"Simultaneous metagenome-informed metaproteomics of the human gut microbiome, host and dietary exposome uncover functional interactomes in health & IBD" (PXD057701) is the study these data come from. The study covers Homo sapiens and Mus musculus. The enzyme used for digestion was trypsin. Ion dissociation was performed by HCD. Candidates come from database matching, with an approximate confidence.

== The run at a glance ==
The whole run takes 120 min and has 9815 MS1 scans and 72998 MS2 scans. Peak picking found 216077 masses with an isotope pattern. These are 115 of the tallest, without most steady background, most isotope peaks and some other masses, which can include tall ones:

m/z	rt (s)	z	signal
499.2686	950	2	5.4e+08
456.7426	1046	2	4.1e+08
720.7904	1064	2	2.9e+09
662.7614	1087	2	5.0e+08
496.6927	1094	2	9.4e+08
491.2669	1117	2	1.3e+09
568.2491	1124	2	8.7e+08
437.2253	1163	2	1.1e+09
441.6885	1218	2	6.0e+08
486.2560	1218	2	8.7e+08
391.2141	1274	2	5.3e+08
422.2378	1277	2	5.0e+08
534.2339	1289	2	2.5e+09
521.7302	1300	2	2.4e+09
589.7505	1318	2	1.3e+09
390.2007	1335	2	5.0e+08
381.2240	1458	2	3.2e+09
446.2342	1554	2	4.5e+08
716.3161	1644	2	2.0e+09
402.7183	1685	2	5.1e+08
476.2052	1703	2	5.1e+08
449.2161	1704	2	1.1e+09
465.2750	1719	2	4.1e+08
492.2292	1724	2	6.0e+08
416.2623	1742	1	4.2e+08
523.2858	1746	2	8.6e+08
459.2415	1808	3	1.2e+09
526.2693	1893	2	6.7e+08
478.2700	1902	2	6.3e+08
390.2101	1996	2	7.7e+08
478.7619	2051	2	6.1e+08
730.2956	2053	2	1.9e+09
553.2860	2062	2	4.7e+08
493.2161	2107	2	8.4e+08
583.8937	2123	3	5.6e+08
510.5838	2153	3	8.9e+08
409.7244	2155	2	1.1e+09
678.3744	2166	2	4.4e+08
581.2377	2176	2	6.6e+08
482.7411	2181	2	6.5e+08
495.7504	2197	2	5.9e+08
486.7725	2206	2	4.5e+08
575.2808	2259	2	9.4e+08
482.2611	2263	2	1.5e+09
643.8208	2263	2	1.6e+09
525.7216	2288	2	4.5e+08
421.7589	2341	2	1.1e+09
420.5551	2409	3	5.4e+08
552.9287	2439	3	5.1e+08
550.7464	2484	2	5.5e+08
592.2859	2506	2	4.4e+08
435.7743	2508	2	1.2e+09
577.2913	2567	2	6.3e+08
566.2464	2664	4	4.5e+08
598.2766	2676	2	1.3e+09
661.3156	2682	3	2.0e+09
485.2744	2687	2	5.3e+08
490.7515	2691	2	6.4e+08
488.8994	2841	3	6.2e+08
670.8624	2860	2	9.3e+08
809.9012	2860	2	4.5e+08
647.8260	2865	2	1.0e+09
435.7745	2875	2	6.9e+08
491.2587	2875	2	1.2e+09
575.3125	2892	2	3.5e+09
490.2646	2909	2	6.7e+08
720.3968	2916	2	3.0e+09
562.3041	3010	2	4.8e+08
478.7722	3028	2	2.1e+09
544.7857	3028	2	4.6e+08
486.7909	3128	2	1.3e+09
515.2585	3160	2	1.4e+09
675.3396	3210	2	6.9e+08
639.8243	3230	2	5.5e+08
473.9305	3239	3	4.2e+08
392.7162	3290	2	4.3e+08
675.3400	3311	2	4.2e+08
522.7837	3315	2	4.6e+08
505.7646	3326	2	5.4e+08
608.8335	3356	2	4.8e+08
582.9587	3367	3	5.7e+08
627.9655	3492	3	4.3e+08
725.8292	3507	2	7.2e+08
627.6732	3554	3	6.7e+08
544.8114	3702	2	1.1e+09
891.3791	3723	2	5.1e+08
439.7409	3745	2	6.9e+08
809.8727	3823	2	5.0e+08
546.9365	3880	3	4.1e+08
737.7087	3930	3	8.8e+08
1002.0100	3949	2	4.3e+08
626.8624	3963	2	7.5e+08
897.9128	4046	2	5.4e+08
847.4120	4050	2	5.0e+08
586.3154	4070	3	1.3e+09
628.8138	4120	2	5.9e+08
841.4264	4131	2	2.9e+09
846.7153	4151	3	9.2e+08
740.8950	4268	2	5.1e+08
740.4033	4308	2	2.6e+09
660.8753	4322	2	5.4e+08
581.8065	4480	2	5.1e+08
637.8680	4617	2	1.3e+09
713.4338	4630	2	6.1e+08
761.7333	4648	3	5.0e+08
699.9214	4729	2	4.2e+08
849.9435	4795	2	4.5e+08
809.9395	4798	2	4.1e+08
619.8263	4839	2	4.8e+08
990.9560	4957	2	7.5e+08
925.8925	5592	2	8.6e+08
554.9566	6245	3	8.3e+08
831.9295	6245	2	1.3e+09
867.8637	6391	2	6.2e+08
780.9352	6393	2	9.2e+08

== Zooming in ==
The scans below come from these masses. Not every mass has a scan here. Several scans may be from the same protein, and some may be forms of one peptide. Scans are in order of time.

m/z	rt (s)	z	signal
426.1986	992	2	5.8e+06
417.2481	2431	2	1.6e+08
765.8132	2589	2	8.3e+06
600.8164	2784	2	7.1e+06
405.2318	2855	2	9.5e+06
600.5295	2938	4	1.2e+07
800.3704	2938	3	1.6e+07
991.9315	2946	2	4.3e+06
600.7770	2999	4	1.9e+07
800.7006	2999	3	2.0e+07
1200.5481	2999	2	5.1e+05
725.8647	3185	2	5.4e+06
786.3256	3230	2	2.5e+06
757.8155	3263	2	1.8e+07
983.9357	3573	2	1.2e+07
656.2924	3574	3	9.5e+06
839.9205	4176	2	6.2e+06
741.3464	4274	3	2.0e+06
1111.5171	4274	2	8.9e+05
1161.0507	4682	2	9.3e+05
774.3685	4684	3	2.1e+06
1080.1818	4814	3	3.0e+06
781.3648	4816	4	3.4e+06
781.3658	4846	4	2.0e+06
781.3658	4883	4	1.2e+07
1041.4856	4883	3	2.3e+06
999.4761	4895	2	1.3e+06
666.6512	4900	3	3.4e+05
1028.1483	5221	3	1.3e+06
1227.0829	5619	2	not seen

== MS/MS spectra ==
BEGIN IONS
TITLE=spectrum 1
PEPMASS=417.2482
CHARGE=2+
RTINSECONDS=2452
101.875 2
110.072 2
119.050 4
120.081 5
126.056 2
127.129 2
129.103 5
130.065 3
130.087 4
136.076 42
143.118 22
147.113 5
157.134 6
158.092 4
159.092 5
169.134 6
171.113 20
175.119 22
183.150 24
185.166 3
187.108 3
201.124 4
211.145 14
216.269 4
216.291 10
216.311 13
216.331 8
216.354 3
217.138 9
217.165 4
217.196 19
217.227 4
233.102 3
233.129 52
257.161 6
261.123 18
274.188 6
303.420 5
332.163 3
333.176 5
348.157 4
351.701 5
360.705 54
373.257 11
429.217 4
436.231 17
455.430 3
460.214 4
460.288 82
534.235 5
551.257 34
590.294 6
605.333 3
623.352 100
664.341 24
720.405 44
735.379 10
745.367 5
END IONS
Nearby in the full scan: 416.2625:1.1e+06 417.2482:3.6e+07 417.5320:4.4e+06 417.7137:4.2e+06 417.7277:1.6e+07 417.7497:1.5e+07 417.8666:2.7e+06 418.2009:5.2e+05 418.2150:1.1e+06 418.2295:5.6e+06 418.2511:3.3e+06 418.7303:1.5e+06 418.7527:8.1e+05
Matches:
#1 LPYSVVR [50%]
#2 IPYSVVR [50%]
These differ only by I and L, which have the same mass.
From: Pregnancy zone protein (Pzp, Q61838, Mus musculus) (or a close relative)
What each peak is (first sequence):
  175.119 y1
  274.188 y2
  373.257 y3
  460.288 y4
  623.352 y5
  720.405 y6
  360.705 y6(2+)
  211.145 b2
  158.092 y1-NH3
  257.161 y2-NH3
  351.701 y6-H2O(2+)
  183.150 a2
  187.108 int(SV)
  233.129 int(PY-CO)
  261.123 int(PY)
  348.157 int(PYS)
  136.076 imm Y

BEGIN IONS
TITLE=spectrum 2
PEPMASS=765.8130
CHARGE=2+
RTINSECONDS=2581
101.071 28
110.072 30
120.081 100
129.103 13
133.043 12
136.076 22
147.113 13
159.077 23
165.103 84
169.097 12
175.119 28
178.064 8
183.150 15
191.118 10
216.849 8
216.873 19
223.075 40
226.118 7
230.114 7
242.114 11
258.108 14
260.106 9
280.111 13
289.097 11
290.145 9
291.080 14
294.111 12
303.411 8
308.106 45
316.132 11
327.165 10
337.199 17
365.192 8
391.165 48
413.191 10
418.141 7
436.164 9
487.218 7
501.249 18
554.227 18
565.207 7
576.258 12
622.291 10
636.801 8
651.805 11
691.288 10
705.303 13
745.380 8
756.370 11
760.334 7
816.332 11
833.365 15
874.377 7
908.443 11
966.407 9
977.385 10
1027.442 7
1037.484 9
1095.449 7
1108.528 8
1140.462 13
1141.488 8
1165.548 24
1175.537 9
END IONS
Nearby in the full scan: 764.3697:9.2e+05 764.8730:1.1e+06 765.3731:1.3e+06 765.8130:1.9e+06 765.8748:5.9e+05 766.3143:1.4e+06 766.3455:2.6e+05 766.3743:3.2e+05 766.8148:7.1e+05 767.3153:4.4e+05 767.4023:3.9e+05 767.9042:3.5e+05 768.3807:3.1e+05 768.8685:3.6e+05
Matches:
#1 FC(+57.02)QEFQHYPAM(+15.99)G [99%]
From: Pregnancy zone protein (Pzp, Q61838, Mus musculus)
What each peak is:
  223.075 y2
  294.111 y3
  391.165 y4
  554.227 y5
  691.288 y6
  966.407 y8
  1095.449 y9
  308.106 b2
  436.164 b3
  565.207 b4
  977.385 b7
  1140.462 b8
  159.077 y2-CH4SO
  230.114 y3-CH4SO
  327.165 y4-CH4SO
  280.111 a2
  316.132 int(PAM(+15.99))
  413.191 int(FQH)
  418.141 int(C(+57.02)QE)
  576.258 int(FQHY)
  101.071 imm Q
  110.072 imm H
  120.081 imm F
  133.043 imm C(cam)
  136.076 imm Y

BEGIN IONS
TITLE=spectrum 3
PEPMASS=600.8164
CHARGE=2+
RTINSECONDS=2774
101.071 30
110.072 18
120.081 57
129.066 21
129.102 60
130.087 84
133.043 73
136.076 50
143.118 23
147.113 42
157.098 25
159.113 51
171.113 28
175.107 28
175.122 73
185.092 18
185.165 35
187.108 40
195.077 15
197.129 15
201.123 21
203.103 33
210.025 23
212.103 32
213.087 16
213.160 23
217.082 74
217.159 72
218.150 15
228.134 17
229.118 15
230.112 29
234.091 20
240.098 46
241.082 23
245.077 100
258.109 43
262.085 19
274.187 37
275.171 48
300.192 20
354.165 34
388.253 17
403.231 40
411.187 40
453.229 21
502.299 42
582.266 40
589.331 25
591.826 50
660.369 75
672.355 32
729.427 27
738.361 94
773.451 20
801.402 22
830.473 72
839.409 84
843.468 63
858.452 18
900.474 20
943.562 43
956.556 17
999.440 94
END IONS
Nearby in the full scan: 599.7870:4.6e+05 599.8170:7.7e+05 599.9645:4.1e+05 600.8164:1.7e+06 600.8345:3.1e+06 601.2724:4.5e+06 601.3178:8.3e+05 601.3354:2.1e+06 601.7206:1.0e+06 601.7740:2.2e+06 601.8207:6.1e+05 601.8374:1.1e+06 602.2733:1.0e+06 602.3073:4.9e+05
Matches:
#1 DEINQVVEVR [99%]
From: Pregnancy zone protein (Pzp, Q61838, Mus musculus)
What each peak is:
  175.122 y1
  274.187 y2
  403.231 y3
  502.299 y4
  729.427 y6
  843.468 y7
  956.556 y8
  245.077 b2
  217.082 a2
  101.071 imm Q

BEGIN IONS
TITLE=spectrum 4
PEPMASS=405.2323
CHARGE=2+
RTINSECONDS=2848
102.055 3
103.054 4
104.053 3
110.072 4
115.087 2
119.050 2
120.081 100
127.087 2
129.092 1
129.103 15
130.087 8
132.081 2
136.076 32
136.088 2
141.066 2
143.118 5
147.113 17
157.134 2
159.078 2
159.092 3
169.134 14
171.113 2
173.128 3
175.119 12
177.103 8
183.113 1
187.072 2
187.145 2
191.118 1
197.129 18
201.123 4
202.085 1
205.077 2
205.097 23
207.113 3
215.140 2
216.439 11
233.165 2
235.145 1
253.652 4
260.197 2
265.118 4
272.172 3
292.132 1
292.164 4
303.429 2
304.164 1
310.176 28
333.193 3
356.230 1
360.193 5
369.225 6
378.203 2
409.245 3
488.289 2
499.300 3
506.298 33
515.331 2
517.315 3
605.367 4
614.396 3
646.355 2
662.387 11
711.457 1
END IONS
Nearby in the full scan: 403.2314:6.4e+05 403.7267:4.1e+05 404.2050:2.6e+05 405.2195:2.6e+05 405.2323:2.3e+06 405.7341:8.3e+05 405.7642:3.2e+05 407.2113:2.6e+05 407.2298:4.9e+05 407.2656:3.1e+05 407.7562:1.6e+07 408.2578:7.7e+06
Matches:
#1 FGVPVYK [99%]
From: Pregnancy zone protein (Pzp, Q61838, Mus musculus)
What each peak is:
  147.113 y1
  310.176 y2
  409.245 y3
  506.298 y4
  253.652 y4(2+)
  605.367 y5
  662.387 y6
  205.097 b2
  304.164 b3
  129.103 y1-H2O
  130.087 y1-NH3
  292.164 y2-H2O
  488.289 y4-H2O
  177.103 a2
  169.134 int(VP-CO)
  197.129 int(VP)
  360.193 int(PVY)
  120.081 imm F
  136.076 imm Y

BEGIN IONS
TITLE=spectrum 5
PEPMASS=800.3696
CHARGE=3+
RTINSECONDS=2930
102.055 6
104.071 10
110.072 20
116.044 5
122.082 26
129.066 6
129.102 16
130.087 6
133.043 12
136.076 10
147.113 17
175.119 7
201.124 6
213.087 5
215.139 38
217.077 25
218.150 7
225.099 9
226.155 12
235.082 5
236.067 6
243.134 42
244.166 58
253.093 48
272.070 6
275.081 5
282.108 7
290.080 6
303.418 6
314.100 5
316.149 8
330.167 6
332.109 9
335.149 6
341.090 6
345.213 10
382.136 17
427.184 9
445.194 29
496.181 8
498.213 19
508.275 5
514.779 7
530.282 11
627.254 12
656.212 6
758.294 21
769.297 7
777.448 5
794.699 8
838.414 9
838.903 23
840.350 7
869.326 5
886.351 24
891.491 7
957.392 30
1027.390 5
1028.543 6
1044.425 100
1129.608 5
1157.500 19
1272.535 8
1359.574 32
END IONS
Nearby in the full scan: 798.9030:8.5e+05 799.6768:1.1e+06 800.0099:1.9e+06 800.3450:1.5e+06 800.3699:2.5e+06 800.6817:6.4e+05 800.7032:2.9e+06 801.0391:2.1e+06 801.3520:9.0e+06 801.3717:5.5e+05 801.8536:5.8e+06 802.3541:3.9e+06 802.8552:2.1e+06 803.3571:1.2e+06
Matches:
#1 DHENC(+57.02)ISGEDITHNGIVYTPK [99%]
From: Pregnancy zone protein (Pzp, Q61838, Mus musculus)
What each peak is:
  147.113 y1
  244.166 y2
  345.213 y3
  508.275 y4
  777.448 y7
  891.491 y8
  1028.543 y9
  514.779 y9(2+)
  1129.608 y10
  253.093 b2
  382.136 b3
  496.181 b4
  656.212 b5
  769.297 b6
  840.350 b15(2+)
  129.102 y1-H2O
  130.087 y1-NH3
  226.155 y2-H2O
  235.082 b2-H2O
  225.099 a2
  794.699 precursor-NH3(3+)
  102.055 imm E
  110.072 imm H
  133.043 imm C(cam)
  136.076 imm Y
Likely also present: LESDISAQMEYC(+57.02)R [z=2] - y1 175.119, b2 243.134, b3 330.167, y2 335.149, b4 445.194, y3 498.213, y4 627.254, y5 758.294, y6 886.351, y7 957.392, y8 1044.425, y10 1272.535, y11 1359.574

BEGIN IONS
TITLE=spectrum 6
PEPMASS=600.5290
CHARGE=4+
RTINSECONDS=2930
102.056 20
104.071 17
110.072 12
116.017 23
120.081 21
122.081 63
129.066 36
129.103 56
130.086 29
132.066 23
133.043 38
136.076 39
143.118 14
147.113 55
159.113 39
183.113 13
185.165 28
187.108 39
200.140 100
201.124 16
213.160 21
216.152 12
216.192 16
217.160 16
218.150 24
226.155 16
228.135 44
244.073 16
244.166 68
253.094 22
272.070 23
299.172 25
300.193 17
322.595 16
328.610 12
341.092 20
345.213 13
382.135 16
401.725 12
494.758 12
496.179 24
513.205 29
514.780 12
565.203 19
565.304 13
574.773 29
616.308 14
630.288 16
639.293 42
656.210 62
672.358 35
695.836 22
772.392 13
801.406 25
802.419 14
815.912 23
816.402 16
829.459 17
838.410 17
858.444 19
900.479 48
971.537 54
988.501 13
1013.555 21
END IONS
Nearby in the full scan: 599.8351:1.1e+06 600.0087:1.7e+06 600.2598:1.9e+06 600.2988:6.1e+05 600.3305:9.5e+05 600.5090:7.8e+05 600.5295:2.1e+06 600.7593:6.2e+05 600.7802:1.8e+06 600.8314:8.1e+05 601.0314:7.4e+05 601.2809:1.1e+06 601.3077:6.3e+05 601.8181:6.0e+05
Same neutral mass as scan 5, at another charge and at about the same time. The peaks in common include scan 5's b2, b3, b4, b5, y1, y2, y3 and y9(2+).
Matches:
#1 DHENC(+57.02)ISGEDITHNGIVYTPK [99%]
From: Pregnancy zone protein (Pzp, Q61838, Mus musculus)
What each peak is:
  147.113 y1
  244.166 y2
  345.213 y3
  514.780 y9(2+)
  565.304 y10(2+)
  772.392 y14(2+)
  815.912 y15(2+)
  253.094 b2
  382.135 b3
  496.179 b4
  656.210 b5
  328.610 b5(2+)
  129.103 y1-H2O
  130.086 y1-NH3
  226.155 y2-H2O
  102.056 imm E
  110.072 imm H
  133.043 imm C(cam)
  136.076 imm Y

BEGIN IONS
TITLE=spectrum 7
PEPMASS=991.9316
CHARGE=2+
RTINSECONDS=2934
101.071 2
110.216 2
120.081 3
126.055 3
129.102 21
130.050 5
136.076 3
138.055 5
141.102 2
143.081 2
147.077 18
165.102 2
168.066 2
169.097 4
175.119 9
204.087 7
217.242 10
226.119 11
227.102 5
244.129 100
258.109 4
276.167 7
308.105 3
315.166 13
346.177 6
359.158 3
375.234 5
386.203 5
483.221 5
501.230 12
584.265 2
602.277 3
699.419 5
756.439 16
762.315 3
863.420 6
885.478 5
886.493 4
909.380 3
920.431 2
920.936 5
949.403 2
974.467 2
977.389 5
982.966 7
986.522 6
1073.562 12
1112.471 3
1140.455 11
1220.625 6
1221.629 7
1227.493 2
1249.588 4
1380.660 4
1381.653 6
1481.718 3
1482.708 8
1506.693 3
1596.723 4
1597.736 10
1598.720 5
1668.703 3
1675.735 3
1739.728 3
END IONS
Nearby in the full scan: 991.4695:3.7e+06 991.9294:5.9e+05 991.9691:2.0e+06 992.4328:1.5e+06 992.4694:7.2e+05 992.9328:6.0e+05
Compared with scan 2, this peptide measures about 452.24 Da heavier. Recurring here: scan 2's b2, b7 and b8.
Matches:
#1 FC(+57.02)QEFQHYPAM(+15.99)GGVAPQ [75%]
From: Pregnancy zone protein (Pzp, Q61838, Mus musculus), if the peptide is right
What each peak is:
  147.077 y1
  244.129 y2
  315.166 y3
  1675.735 y15
  308.105 b2
  977.389 b7
  1140.455 b8
  1668.703 b14
  1739.728 b15
  130.050 y1-NH3
  226.119 y2-H2O
  227.102 y2-NH3
  909.380 y16-H2O(2+)
  949.403 a7
  101.071 imm Q
  120.081 imm F
  136.076 imm Y

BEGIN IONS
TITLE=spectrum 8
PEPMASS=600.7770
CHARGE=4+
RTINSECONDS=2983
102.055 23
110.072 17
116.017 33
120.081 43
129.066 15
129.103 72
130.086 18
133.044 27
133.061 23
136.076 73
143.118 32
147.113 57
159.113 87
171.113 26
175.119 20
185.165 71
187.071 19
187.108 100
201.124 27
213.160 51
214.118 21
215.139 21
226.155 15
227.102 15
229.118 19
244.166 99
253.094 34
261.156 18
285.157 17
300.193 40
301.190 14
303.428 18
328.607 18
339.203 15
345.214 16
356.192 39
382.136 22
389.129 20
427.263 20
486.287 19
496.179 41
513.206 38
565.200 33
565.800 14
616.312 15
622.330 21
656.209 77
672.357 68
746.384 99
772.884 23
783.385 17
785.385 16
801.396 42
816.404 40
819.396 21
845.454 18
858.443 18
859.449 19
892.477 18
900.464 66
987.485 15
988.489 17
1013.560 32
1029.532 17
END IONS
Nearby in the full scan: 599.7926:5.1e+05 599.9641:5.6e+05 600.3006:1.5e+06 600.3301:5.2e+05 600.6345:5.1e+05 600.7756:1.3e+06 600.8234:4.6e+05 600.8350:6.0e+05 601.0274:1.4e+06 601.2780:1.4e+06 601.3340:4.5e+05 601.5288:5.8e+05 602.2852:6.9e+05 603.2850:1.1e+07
Compared with scan 5, this peptide measures about 0.99 Da heavier. The peaks in common include that scan's b2, b3, b4, b5, y1, y2 and y3. Moved by the same mass: scan 5's y8 to 892.477, y9 to 1029.532.
Matches:
#1 DHENC(+57.02)ISGEDITHN(+0.98)GIVYTPK [90%]
From: Pregnancy zone protein (Pzp, Q61838, Mus musculus)
What each peak is:
  147.113 y1
  244.166 y2
  345.214 y3
  892.477 y8
  1029.532 y9
  565.800 y10(2+)
  772.884 y14(2+)
  816.404 y15(2+)
  253.094 b2
  382.136 b3
  496.179 b4
  656.209 b5
  328.607 b5(2+)
  129.103 y1-H2O
  130.086 y1-NH3
  226.155 y2-H2O
  389.129 int(SGED)
  102.055 imm E
  110.072 imm H
  133.044 imm C(cam)
  136.076 imm Y

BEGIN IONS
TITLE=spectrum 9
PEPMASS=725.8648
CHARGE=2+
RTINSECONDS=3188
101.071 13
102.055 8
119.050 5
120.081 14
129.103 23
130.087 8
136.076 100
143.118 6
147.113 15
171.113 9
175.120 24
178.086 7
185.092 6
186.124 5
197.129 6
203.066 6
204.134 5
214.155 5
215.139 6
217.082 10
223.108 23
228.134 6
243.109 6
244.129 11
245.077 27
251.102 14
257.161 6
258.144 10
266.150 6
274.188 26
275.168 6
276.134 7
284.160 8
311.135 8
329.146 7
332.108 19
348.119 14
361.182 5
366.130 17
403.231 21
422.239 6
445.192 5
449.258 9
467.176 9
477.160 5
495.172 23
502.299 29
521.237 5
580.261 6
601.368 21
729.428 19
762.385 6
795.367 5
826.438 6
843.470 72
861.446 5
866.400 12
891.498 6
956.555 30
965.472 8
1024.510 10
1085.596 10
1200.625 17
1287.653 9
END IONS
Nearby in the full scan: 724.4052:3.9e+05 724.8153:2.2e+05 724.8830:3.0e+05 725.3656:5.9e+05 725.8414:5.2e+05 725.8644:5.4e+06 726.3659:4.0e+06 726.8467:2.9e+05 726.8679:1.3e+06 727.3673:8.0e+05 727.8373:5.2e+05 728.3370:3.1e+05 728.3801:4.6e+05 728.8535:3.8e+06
Compared with scan 3, this peptide measures about 250.10 Da heavier. The peaks in common include scan 3's y1, y2, y3, y4, y6, y7 and y8. Moved by the same mass: scan 3's b2 to 495.172 (b4 here).
Matches:
#1 YSDEINQVVEVR [99%]
From: Pregnancy zone protein (Pzp, Q61838, Mus musculus)
What each peak is:
  175.120 y1
  274.188 y2
  403.231 y3
  502.299 y4
  601.368 y5
  729.428 y6
  843.470 y7
  422.239 y7(2+)
  956.555 y8
  1085.596 y9
  1200.625 y10
  1287.653 y11
  251.102 b2
  366.130 b3
  495.172 b4
  257.161 y2-NH3
  826.438 y7-NH3
  348.119 b3-H2O
  477.160 b4-H2O
  223.108 a2
  467.176 a4
  203.066 int(SD)
  217.082 int(DE-CO)
  228.134 int(IN)
  243.109 int(NQ)
  245.077 int(DE)
  332.108 int(SDE)
  445.192 int(SDEI)
  101.071 imm Q
  102.055 imm E
  136.076 imm Y

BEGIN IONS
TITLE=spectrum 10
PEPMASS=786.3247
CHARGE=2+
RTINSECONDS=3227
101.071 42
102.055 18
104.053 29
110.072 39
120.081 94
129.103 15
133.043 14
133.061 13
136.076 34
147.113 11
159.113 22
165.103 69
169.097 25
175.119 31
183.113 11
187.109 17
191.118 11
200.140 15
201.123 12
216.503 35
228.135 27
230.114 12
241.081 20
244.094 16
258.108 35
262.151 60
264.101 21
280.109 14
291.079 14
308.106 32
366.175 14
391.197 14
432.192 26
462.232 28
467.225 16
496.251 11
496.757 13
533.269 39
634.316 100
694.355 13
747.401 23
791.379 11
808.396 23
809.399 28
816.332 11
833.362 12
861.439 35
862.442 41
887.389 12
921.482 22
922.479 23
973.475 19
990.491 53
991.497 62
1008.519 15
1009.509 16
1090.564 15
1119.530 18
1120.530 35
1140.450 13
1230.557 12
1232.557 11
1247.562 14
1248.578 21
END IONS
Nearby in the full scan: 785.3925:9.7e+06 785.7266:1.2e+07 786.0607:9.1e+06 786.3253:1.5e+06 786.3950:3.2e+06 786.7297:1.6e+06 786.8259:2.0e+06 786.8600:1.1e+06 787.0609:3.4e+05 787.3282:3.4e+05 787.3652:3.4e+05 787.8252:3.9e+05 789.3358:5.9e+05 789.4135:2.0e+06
Matches:
#1 FC(+57.02)QEFQHYPAMGG [50%]
From: Pregnancy zone protein (Pzp, Q61838, Mus musculus), if the peptide is right
What each peak is:
  133.061 y2
  264.101 y3
  432.192 y5
  308.106 b2
  1140.450 b8
  280.109 a2
  101.071 imm Q
  102.055 imm E
  104.053 imm M
  110.072 imm H
  120.081 imm F
  133.043 imm C(cam)
  136.076 imm Y

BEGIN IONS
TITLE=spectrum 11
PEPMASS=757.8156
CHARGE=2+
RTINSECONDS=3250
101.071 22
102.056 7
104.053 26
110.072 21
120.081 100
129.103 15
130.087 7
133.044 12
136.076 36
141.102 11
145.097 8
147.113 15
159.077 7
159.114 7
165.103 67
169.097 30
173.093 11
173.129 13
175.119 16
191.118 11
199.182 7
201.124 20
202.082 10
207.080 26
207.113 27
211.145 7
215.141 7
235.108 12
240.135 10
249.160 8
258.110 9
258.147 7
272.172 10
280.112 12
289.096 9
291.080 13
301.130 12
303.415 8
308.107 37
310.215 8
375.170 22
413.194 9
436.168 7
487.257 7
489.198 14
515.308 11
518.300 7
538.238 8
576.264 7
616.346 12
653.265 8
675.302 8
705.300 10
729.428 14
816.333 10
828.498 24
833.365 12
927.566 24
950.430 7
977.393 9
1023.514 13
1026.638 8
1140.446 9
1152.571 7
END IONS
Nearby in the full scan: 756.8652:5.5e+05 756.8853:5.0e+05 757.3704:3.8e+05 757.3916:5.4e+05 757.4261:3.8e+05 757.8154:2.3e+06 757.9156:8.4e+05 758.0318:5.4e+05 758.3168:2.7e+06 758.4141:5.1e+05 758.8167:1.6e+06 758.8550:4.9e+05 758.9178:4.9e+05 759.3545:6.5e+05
Against scan 2, the neutral mass is about 15.99 Da lighter. The peaks in common include scan 2's b2, b3, b7 and b8. Shifted by that mass: that scan's y2 to 207.080, y4 to 375.170, y5 to 538.238, y6 to 675.302, y8 to 950.430.
Matches:
#1 FC(+57.02)QEFQHYPAMG [99%]
From: Pregnancy zone protein (Pzp, Q61838, Mus musculus)
What each peak is:
  207.080 y2
  375.170 y4
  538.238 y5
  675.302 y6
  950.430 y8
  308.107 b2
  436.168 b3
  977.393 b7
  489.198 b7(2+)
  1140.446 b8
  280.112 a2
  413.194 int(FQH)
  101.071 imm Q
  102.056 imm E
  104.053 imm M
  110.072 imm H
  120.081 imm F
  133.044 imm C(cam)
  136.076 imm Y

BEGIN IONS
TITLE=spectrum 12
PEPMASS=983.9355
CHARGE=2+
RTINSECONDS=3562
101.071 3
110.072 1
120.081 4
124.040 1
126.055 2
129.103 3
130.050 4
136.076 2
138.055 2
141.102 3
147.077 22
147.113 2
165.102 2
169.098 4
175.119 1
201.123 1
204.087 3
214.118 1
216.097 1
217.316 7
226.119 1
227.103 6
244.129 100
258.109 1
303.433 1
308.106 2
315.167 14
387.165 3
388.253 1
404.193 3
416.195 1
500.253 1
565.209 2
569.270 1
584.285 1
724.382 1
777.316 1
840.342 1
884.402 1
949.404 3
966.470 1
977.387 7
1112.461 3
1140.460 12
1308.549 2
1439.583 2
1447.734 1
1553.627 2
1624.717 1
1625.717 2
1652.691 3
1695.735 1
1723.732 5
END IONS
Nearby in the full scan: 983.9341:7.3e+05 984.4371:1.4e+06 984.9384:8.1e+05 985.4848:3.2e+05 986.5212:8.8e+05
Relative to scan 11, the neutral mass is about 452.24 Da heavier. The peaks in common include scan 11's b2, b7 and b8.
Matches:
#1 FC(+57.02)QEFQHYPAMGGVAPQ [99%]
From: Pregnancy zone protein (Pzp, Q61838, Mus musculus)
What each peak is:
  147.077 y1
  244.129 y2
  315.167 y3
  308.106 b2
  565.209 b4
  840.342 b6
  977.387 b7
  1140.460 b8
  1308.549 b10
  1439.583 b11
  1553.627 b13
  777.316 b13(2+)
  1652.691 b14
  1723.732 b15
  130.050 y1-NH3
  226.119 y2-H2O
  227.103 y2-NH3
  949.404 a7
  1112.461 a8
  1695.735 a15
  141.102 int(PA-CO)
  169.098 int(PA)
  214.118 int(GGV)
  258.109 int(QE)
  101.071 imm Q
  110.072 imm H
  120.081 imm F
  136.076 imm Y

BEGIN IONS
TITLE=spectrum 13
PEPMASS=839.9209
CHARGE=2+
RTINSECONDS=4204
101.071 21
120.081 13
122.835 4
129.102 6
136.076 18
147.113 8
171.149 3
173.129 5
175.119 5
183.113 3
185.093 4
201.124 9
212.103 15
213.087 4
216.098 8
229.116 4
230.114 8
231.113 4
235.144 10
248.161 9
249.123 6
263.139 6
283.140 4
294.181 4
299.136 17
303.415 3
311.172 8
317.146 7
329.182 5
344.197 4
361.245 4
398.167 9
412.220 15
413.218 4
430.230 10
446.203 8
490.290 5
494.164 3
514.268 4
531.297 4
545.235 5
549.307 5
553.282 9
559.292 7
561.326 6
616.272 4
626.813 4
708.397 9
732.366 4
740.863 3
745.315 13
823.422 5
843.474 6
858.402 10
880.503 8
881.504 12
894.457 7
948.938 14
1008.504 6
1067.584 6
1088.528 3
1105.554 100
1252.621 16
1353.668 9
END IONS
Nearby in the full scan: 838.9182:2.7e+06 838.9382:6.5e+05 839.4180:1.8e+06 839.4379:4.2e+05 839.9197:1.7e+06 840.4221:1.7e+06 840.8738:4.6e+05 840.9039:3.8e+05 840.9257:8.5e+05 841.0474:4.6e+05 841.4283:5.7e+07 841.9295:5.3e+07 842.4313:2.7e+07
Matches:
#1 LDYSDEINQVVEVR [40%]
From: Pregnancy zone protein (Pzp, Q61838, Mus musculus), if the peptide is right
What each peak is:
  175.119 y1
  843.474 y7
  229.116 b2
  1067.584 y9-H2O
  201.124 a2
  101.071 imm Q
  136.076 imm Y

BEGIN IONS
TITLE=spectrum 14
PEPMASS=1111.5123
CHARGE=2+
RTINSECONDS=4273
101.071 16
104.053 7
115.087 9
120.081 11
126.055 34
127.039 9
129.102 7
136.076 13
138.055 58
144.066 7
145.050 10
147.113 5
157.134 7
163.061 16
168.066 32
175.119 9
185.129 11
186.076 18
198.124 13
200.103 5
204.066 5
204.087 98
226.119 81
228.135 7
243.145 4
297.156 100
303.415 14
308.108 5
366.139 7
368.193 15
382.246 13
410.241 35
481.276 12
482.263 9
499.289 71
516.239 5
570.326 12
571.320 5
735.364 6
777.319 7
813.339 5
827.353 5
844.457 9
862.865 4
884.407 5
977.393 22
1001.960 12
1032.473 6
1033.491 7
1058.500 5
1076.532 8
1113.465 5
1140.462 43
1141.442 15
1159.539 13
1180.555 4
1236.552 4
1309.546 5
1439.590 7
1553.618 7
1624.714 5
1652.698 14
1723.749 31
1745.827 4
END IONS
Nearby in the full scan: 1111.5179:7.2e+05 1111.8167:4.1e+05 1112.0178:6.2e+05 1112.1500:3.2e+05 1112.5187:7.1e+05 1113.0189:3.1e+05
Relative to scan 12, this peptide measures about 255.15 Da heavier. Recurring here: scan 12's b2, b7, b8, b11, b13, b13(2+), b14 and b15. Shifted by that mass: scan 12's y2 to 499.289 (y5 here), y3 to 570.326 (y6 here).
Matches:
#1 FC(+57.02)QEFQHYPAMGGVAPQALA [90%]
From: Pregnancy zone protein (Pzp, Q61838, Mus musculus)
What each peak is:
  499.289 y5
  570.326 y6
  308.108 b2
  977.393 b7
  1140.462 b8
  1439.590 b11
  1553.618 b13
  777.319 b13(2+)
  1652.698 b14
  1723.749 b15
  185.129 y2-H2O
  482.263 y5-NH3
  1624.714 a14
  228.135 int(GVA)
  297.156 int(APQ)
  368.193 int(APQA)
  410.241 int(PQAL)
  101.071 imm Q
  104.053 imm M
  120.081 imm F
  136.076 imm Y

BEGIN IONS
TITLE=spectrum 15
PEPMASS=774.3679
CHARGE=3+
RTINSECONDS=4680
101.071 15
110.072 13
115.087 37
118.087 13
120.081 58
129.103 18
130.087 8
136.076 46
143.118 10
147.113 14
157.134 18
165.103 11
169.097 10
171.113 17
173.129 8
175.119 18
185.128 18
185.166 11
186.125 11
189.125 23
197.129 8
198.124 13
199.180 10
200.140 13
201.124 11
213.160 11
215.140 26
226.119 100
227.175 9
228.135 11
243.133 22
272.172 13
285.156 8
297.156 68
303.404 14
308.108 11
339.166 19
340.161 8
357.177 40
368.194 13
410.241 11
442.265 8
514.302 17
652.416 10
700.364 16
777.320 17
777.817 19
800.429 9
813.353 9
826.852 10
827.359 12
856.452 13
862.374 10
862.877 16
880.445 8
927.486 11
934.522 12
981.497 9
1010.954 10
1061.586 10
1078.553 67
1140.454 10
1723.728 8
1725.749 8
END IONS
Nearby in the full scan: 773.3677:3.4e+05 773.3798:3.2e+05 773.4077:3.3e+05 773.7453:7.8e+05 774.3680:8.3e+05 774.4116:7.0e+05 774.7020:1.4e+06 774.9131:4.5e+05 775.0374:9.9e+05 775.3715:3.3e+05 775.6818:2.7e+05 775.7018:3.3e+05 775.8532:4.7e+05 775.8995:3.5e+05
Compared with scan 14, the neutral mass is about 99.07 Da heavier. Recurring here: scan 14's b2, b8, b13(2+) and b15.
Matches:
#1 FC(+57.02)QEFQHYPAMGGVAPQALAV [90%]
From: Pregnancy zone protein (Pzp, Q61838, Mus musculus)
What each peak is:
  118.087 y1
  189.125 y2
  308.108 b2
  1140.454 b8
  777.320 b13(2+)
  826.852 b14(2+)
  1723.728 b15
  862.374 b15(2+)
  171.113 y2-H2O
  101.071 imm Q
  110.072 imm H
  120.081 imm F
  136.076 imm Y
  777.817 b13(2+) 13C
  827.359 b14(2+) 13C
  862.877 b15(2+) 13C

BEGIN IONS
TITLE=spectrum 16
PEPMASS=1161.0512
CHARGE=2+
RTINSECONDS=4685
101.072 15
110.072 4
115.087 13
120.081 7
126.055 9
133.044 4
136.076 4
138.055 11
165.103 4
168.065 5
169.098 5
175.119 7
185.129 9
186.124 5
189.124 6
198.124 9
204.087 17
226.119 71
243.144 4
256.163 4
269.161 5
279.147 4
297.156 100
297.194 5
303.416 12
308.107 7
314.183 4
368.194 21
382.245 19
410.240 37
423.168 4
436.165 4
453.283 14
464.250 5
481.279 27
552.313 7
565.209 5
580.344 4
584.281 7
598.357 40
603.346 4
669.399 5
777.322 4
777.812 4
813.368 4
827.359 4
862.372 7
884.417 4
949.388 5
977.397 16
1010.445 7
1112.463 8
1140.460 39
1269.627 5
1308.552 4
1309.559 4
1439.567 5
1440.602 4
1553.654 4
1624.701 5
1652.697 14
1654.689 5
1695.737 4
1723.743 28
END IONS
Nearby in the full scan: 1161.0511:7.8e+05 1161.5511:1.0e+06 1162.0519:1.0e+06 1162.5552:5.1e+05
The same neutral mass as scan 15, in a different charge state and at about the same time. Recurring here: that scan's b2, b8, b13(2+), b15, b15(2+) and y2.
Matches:
#1 FC(+57.02)QEFQHYPAMGGVAPQALAV [99%]
From: Pregnancy zone protein (Pzp, Q61838, Mus musculus)
What each peak is:
  189.124 y2
  598.357 y6
  669.399 y7
  308.107 b2
  436.165 b3
  565.209 b4
  977.397 b7
  1140.460 b8
  1308.552 b10
  777.322 b13(2+)
  1652.697 b14
  1723.743 b15
  862.372 b15(2+)
  1010.445 b18(2+)
  1112.463 a8
  1624.701 a14
  1695.737 a15
  297.156 int(APQ)
  368.194 int(APQA)
  410.240 int(PQAL)
  481.279 int(PQALA)
  101.072 imm Q
  110.072 imm H
  120.081 imm F
  133.044 imm C(cam)
  136.076 imm Y
  1309.559 b10 13C

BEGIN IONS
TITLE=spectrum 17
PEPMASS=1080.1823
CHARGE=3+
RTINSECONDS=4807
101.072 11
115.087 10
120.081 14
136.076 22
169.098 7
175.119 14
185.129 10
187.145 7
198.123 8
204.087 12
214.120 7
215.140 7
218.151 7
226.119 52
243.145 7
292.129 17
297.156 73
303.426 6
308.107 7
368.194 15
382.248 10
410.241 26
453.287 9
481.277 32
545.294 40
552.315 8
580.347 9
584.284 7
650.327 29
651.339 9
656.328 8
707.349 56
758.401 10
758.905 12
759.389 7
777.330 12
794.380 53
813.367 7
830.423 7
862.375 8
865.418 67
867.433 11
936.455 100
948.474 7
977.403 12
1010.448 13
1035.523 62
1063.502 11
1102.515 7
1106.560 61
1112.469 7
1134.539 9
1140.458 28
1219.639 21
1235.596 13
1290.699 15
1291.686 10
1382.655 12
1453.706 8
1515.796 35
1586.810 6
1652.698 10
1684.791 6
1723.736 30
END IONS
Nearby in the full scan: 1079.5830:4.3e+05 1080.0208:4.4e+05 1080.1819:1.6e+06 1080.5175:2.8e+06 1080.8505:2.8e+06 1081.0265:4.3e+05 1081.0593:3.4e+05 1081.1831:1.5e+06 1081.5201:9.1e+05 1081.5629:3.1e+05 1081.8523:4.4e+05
Against scan 16, the neutral mass is about 917.44 Da heavier. The peaks in common include scan 16's b2, b7, b8, b14, b15, b15(2+) and b18(2+). Moved by the same mass: that scan's y2 to 1106.560 (y12 here), y6 to 1515.796 (y16 here).
Matches:
#1 FC(+57.02)QEFQHYPAMGGVAPQALAVAASGPGSSFR [99%]
From: Pregnancy zone protein (Pzp, Q61838, Mus musculus)
What each peak is:
  175.119 y1
  650.327 y6
  707.349 y7
  794.380 y8
  865.418 y9
  936.455 y10
  1035.523 y11
  1106.560 y12
  1219.639 y13
  1515.796 y16
  758.401 y16(2+)
  308.107 b2
  977.403 b7
  1140.458 b8
  1652.698 b14
  1723.736 b15
  862.375 b15(2+)
  1010.448 b18(2+)
  1102.515 b20(2+)
  1112.469 a8
  169.098 int(PA)
  198.123 int(PQ-CO)
  214.120 int(GGV)
  226.119 int(PQ)
  297.156 int(APQ)
  368.194 int(APQA)
  410.241 int(PQAL)
  481.277 int(PQALA)
  580.347 int(PQALAV)
  101.072 imm Q
  120.081 imm F
  136.076 imm Y
  758.905 y16(2+) 13C
Likely also present: ALYQTEAFTADFQQPTEAK [z=2] - b2 185.129, y2 218.151, y5 545.294, y8 948.474, y9 1063.502, y10 1134.539, y11 1235.596, y12 1382.655, y13 1453.706

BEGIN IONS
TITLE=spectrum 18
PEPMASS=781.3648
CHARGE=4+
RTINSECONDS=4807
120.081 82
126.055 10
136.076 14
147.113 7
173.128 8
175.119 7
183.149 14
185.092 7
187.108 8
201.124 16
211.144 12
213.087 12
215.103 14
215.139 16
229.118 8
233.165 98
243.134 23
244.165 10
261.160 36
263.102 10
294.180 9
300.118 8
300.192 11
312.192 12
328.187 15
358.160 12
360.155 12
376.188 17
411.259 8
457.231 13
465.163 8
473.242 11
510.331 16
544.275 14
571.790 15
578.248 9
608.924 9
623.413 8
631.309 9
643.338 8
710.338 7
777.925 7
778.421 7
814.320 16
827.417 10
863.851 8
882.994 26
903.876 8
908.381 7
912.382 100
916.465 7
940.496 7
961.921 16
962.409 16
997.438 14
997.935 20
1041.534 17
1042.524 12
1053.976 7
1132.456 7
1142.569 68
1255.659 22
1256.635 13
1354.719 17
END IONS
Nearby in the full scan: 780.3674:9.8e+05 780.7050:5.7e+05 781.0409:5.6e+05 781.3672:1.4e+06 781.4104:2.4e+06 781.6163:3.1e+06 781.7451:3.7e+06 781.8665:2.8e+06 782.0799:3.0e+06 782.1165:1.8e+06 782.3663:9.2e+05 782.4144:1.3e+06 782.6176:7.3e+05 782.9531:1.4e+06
Matches:
#1 VDLEISPDFLAVPVGGHEN(+0.98)SHC(+57.02)IC(+57.02)GNER [80%]
From: Pregnancy zone protein (Pzp, Q61838, Mus musculus), if the peptide is right
What each peak is:
  175.119 y1
  908.381 y7
  1132.456 y9
  814.320 y14(2+)
  863.851 y15(2+)
  912.382 y16(2+)
  961.921 y17(2+)
  997.438 y18(2+)
  1053.976 y19(2+)
  215.103 b2
  328.187 b3
  457.231 b4
  903.876 y16-NH3(2+)
  187.108 a2
  300.192 a3
  300.118 int(SPD)
  358.160 int(DLE)
  360.155 int(PDF)
  376.188 int(DFL)
  473.242 int(PDFL)
  544.275 int(PDFLA)
  120.081 imm F
  997.935 y18(2+) 13C

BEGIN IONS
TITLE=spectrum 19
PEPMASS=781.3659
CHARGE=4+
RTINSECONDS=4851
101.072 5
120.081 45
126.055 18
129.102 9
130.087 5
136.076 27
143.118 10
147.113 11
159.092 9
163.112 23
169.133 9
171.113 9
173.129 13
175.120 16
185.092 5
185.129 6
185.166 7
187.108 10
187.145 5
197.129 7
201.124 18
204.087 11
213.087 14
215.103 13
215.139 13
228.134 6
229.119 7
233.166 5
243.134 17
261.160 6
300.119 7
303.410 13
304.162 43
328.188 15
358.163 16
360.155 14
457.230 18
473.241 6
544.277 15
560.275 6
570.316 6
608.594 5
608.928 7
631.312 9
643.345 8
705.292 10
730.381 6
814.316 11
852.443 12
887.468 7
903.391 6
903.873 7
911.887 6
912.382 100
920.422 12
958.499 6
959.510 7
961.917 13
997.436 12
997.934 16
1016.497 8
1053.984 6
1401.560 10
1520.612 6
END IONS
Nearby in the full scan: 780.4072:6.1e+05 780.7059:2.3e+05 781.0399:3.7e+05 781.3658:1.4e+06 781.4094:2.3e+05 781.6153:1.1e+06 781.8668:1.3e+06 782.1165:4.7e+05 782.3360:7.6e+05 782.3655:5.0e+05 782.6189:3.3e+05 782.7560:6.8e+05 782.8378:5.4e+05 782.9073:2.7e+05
Matches:
#1 VDLEISPDFLAVPVGGHENSHC(+57.02)IC(+57.02)GN(+0.98)ER [80%]
#2 VDLEISPDFLAVPVGGHEN(+0.98)SHC(+57.02)IC(+57.02)GNER [5%]
Positional isomers that this scan does not fully resolve.
From: Pregnancy zone protein (Pzp, Q61838, Mus musculus)
What each peak is (first sequence):
  175.120 y1
  304.162 y2
  814.316 y14(2+)
  912.382 y16(2+)
  608.594 y16(3+)
  961.917 y17(2+)
  997.436 y18(2+)
  1053.984 y19(2+)
  215.103 b2
  328.188 b3
  457.230 b4
  570.316 b5
  1016.497 b9
  903.873 y16-NH3(2+)
  187.108 a2
  143.118 int(AV-CO)
  169.133 int(VP-CO)
  171.113 int(AV)
  173.129 int(IS-CO)
  185.092 int(SP)
  185.129 int(LA)
  197.129 int(VP)
  201.124 int(IS)
  213.087 int(PD)
  215.139 int(LE-CO)
  229.119 int(DL)
  233.166 int(FL-CO)
  243.134 int(LE)
  261.160 int(FL)
  300.119 int(SPD)
  358.163 int(DLE)
  360.155 int(PDF)
  473.241 int(PDFL)
  544.277 int(PDFLA)
  643.345 int(PDFLAV)
  120.081 imm F
  608.928 y16(3+) 13C
  997.934 y18(2+) 13C

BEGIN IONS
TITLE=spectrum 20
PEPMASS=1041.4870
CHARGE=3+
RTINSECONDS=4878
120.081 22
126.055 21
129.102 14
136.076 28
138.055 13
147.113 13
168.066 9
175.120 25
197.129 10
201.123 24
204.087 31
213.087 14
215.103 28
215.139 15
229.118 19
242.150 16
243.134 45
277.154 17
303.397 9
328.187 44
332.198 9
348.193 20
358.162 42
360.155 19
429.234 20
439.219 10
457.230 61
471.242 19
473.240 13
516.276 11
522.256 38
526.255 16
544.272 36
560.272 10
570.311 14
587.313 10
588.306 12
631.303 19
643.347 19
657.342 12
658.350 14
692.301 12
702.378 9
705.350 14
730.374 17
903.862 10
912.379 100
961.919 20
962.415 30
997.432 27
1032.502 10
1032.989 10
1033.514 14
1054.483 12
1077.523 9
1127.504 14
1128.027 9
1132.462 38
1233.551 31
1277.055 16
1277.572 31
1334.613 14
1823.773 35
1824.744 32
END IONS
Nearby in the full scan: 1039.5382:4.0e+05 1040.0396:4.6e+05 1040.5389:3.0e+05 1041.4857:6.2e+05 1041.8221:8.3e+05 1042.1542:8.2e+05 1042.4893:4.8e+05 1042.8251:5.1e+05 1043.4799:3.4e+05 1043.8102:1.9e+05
Matches:
#1 VDLEISPDFLAVPVGGHEN(+0.98)SHC(+57.02)IC(+57.02)GNER [85%]
From: Pregnancy zone protein (Pzp, Q61838, Mus musculus)
What each peak is:
  175.120 y1
  1132.462 y9
  1823.773 y16
  912.379 y16(2+)
  961.919 y17(2+)
  997.432 y18(2+)
  1127.504 y20(2+)
  1233.551 y22(2+)
  1277.055 y23(2+)
  215.103 b2
  328.187 b3
  457.230 b4
  570.311 b5
  657.342 b6
  903.862 y16-NH3(2+)
  439.219 b4-H2O
  429.234 a4
  332.198 int(FLA)
  358.162 int(DLE)
  360.155 int(PDF)
  471.242 int(DLEI)
  473.240 int(PDFL)
  643.347 int(PDFLAV)
  120.081 imm F
  962.415 y17(2+) 13C

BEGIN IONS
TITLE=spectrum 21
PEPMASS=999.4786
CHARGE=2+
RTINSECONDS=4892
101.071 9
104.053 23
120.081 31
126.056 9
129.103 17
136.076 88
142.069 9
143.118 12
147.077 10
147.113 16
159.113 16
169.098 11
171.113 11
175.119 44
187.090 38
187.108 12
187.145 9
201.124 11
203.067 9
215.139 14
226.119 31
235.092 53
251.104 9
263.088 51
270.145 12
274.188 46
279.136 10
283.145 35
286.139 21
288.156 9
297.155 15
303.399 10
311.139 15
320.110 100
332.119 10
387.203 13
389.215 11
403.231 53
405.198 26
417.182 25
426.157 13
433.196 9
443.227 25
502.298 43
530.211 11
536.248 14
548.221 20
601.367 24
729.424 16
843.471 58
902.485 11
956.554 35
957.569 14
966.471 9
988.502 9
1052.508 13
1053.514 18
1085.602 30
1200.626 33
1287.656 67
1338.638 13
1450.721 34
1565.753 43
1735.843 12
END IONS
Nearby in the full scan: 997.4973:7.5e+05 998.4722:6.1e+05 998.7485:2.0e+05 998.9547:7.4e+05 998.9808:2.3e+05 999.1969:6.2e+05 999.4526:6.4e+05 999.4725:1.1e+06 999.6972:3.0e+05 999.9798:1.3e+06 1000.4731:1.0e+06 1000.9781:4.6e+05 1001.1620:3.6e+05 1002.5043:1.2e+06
Relative to scan 9, the neutral mass is about 547.23 Da heavier. The peaks in common include that scan's y4, y5, y6, y7, y8, y9, y10 and y11.
Matches:
#1 MMGLDYSDEINQVVEVR [90%]
From: Pregnancy zone protein (Pzp, Q61838, Mus musculus)
What each peak is:
  175.119 y1
  274.188 y2
  403.231 y3
  502.298 y4
  601.367 y5
  729.424 y6
  843.471 y7
  956.554 y8
  1085.602 y9
  1200.626 y10
  1287.656 y11
  1450.721 y12
  1565.753 y13
  1735.843 y15
  263.088 b2
  320.110 b3
  433.196 b4
  548.221 b5
  530.211 b5-H2O
  235.092 a2
  405.198 a4
  143.118 int(GL-CO)
  171.113 int(GL)
  203.067 int(SD)
  251.104 int(YS)
  286.139 int(GLD)
  417.182 int(MGLD)
  101.071 imm Q
  104.053 imm M
  136.076 imm Y

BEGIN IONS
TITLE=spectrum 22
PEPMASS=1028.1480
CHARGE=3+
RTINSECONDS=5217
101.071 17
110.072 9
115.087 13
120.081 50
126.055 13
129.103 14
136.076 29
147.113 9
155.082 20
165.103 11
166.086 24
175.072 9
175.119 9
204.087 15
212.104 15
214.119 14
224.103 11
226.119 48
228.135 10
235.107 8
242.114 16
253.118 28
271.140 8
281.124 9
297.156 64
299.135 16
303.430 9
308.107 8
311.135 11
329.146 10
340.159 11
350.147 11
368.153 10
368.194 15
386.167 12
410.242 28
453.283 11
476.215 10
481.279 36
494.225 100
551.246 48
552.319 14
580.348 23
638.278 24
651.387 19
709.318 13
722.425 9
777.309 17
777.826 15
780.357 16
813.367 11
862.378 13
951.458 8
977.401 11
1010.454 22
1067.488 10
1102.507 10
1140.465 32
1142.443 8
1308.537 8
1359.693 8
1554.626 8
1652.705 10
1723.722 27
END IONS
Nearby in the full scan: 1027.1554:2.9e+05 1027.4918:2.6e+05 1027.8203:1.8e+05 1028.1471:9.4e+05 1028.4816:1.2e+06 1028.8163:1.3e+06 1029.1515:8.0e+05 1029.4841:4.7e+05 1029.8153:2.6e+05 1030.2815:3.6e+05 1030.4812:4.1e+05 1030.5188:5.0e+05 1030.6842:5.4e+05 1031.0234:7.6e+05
Against scan 17, the neutral mass is about 156.10 Da lighter. Shared peaks include that scan's b2, b7, b8, b14, b15, b15(2+), b18(2+) and b20(2+). Shifted by that mass: scan 17's y6 to 494.225 (y5 here), y7 to 551.246 (y6 here), y8 to 638.278 (y7 here), y9 to 709.318 (y8 here), y10 to 780.357 (y9 here).
Matches:
#1 FC(+57.02)QEFQHYPAMGGVAPQALAVAASGPGSSF [99%]
From: Pregnancy zone protein (Pzp, Q61838, Mus musculus)
What each peak is:
  166.086 y1
  253.118 y2
  494.225 y5
  551.246 y6
  638.278 y7
  709.318 y8
  780.357 y9
  1359.693 y15
  308.107 b2
  977.401 b7
  1140.465 b8
  1308.537 b10
  777.309 b13(2+)
  1652.705 b14
  1723.722 b15
  862.378 b15(2+)
  1010.454 b18(2+)
  1102.507 b20(2+)
  235.107 y2-H2O
  476.215 y5-H2O
  155.082 int(GP)
  175.072 int(SS)
  212.104 int(GPG)
  214.119 int(GGV)
  224.103 int(SGP-H2O)
  226.119 int(PQ)
  228.135 int(GVA)
  242.114 int(SGP)
  297.156 int(APQ)
  299.135 int(SGPG)
  329.146 int(PGSS)
  368.194 int(APQA)
  410.242 int(PQAL)
  481.279 int(PQALA)
  580.348 int(PQALAV)
  101.071 imm Q
  110.072 imm H
  120.081 imm F
  136.076 imm Y

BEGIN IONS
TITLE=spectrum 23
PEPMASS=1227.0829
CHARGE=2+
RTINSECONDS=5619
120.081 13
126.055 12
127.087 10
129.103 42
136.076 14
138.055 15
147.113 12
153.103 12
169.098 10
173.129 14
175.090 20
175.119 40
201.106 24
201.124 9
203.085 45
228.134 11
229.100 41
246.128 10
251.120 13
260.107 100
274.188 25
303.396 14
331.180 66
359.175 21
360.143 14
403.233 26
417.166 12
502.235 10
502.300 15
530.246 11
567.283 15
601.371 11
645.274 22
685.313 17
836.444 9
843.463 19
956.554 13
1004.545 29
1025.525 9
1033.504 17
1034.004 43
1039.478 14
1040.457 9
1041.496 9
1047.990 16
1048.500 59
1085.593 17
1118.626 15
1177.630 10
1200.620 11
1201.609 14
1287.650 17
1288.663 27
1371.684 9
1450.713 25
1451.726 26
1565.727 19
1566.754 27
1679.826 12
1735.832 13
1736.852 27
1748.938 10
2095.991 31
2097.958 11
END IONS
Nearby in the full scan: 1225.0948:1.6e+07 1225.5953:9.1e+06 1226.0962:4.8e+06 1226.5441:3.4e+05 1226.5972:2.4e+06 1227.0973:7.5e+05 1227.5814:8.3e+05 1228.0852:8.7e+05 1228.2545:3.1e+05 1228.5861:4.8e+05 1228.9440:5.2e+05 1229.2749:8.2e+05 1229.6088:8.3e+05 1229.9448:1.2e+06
Compared with scan 21, the neutral mass is about 455.21 Da heavier. The peaks in common include that scan's y7, y8, y9, y10, y11, y12, y13 and y15.
Matches:
#1 AMGVPMMGLDYSDEINQVVEVR [99%]
From: Pregnancy zone protein (Pzp, Q61838, Mus musculus)
What each peak is:
  175.119 y1
  274.188 y2
  403.233 y3
  502.300 y4
  601.371 y5
  843.463 y7
  956.554 y8
  1085.593 y9
  1200.620 y10
  1287.650 y11
  1450.713 y12
  1565.727 y13
  1735.832 y15
  1047.990 y18(2+)
  203.085 b2
  260.107 b3
  359.175 b4
  1039.478 y18-NH3(2+)
  175.090 a2
  331.180 a4
  360.143 int(PMM)
  530.246 int(PMMGL)
  645.274 int(PMMGLD)
  136.076 imm Y
  1451.726 y12 13C

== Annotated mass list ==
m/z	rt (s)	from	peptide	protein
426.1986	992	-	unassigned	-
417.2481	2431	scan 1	LPYSVVR (I or L uncertain)	Pzp (or a close relative)
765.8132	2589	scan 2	FC(+57.02)QEFQHYPAM(+15.99)G	Pzp
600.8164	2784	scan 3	DEINQVVEVR	Pzp
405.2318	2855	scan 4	FGVPVYK	Pzp
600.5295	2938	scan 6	DHENC(+57.02)ISGEDITHNGIVYTPK	Pzp
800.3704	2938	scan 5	DHENC(+57.02)ISGEDITHNGIVYTPK	Pzp
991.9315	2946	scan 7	FC(+57.02)QEFQHYPAM(+15.99)GGVAPQ (uncertain)	Pzp, if the peptide is right
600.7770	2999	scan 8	DHENC(+57.02)ISGEDITHN(+0.98)GIVYTPK	Pzp
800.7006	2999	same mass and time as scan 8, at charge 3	DHENC(+57.02)ISGEDITHN(+0.98)GIVYTPK	Pzp
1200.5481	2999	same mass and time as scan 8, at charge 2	DHENC(+57.02)ISGEDITHN(+0.98)GIVYTPK	Pzp
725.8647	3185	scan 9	YSDEINQVVEVR	Pzp
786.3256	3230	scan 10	FC(+57.02)QEFQHYPAMGG (only a guess)	Pzp, if the peptide is right
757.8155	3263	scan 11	FC(+57.02)QEFQHYPAMG	Pzp
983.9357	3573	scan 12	FC(+57.02)QEFQHYPAMGGVAPQ	Pzp
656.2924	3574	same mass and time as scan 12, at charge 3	FC(+57.02)QEFQHYPAMGGVAPQ	Pzp
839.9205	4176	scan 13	LDYSDEINQVVEVR (only a guess)	Pzp, if the peptide is right
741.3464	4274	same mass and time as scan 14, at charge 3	FC(+57.02)QEFQHYPAMGGVAPQALA	Pzp
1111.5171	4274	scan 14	FC(+57.02)QEFQHYPAMGGVAPQALA	Pzp
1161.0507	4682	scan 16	FC(+57.02)QEFQHYPAMGGVAPQALAV	Pzp
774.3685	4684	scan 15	FC(+57.02)QEFQHYPAMGGVAPQALAV	Pzp
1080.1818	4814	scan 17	FC(+57.02)QEFQHYPAMGGVAPQALAVAASGPGSSFR	Pzp
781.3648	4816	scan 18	VDLEISPDFLAVPVGGHEN(+0.98)SHC(+57.02)IC(+57.02)GNER (uncertain)	Pzp, if the peptide is right
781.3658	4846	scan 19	VDLEISPDFLAVPVGGHENSHC(+57.02)IC(+57.02)GN(+0.98)ER (site uncertain)	Pzp
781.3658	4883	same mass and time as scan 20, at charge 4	VDLEISPDFLAVPVGGHEN(+0.98)SHC(+57.02)IC(+57.02)GNER	Pzp
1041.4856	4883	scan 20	VDLEISPDFLAVPVGGHEN(+0.98)SHC(+57.02)IC(+57.02)GNER	Pzp
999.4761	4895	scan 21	MMGLDYSDEINQVVEVR	Pzp
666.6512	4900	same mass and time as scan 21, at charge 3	MMGLDYSDEINQVVEVR	Pzp
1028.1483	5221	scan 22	FC(+57.02)QEFQHYPAMGGVAPQALAVAASGPGSSF	Pzp
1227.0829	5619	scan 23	AMGVPMMGLDYSDEINQVVEVR	Pzp

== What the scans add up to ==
- Scans 1, 2, 3, 4, 5, 6, 8, 9, 11, 12, 14, 15, 16, 17, 19, 20, 21, 22 and 23: 14 peptides of Pregnancy zone protein (Pzp, Q61838, Mus musculus). These scans cover residues 631-658, 688-740, 810-816 and 838-865 of its 1495 residues. 1 of the peptides could also come from a close relative. Scans 7, 10, 13 and 18 may belong here too.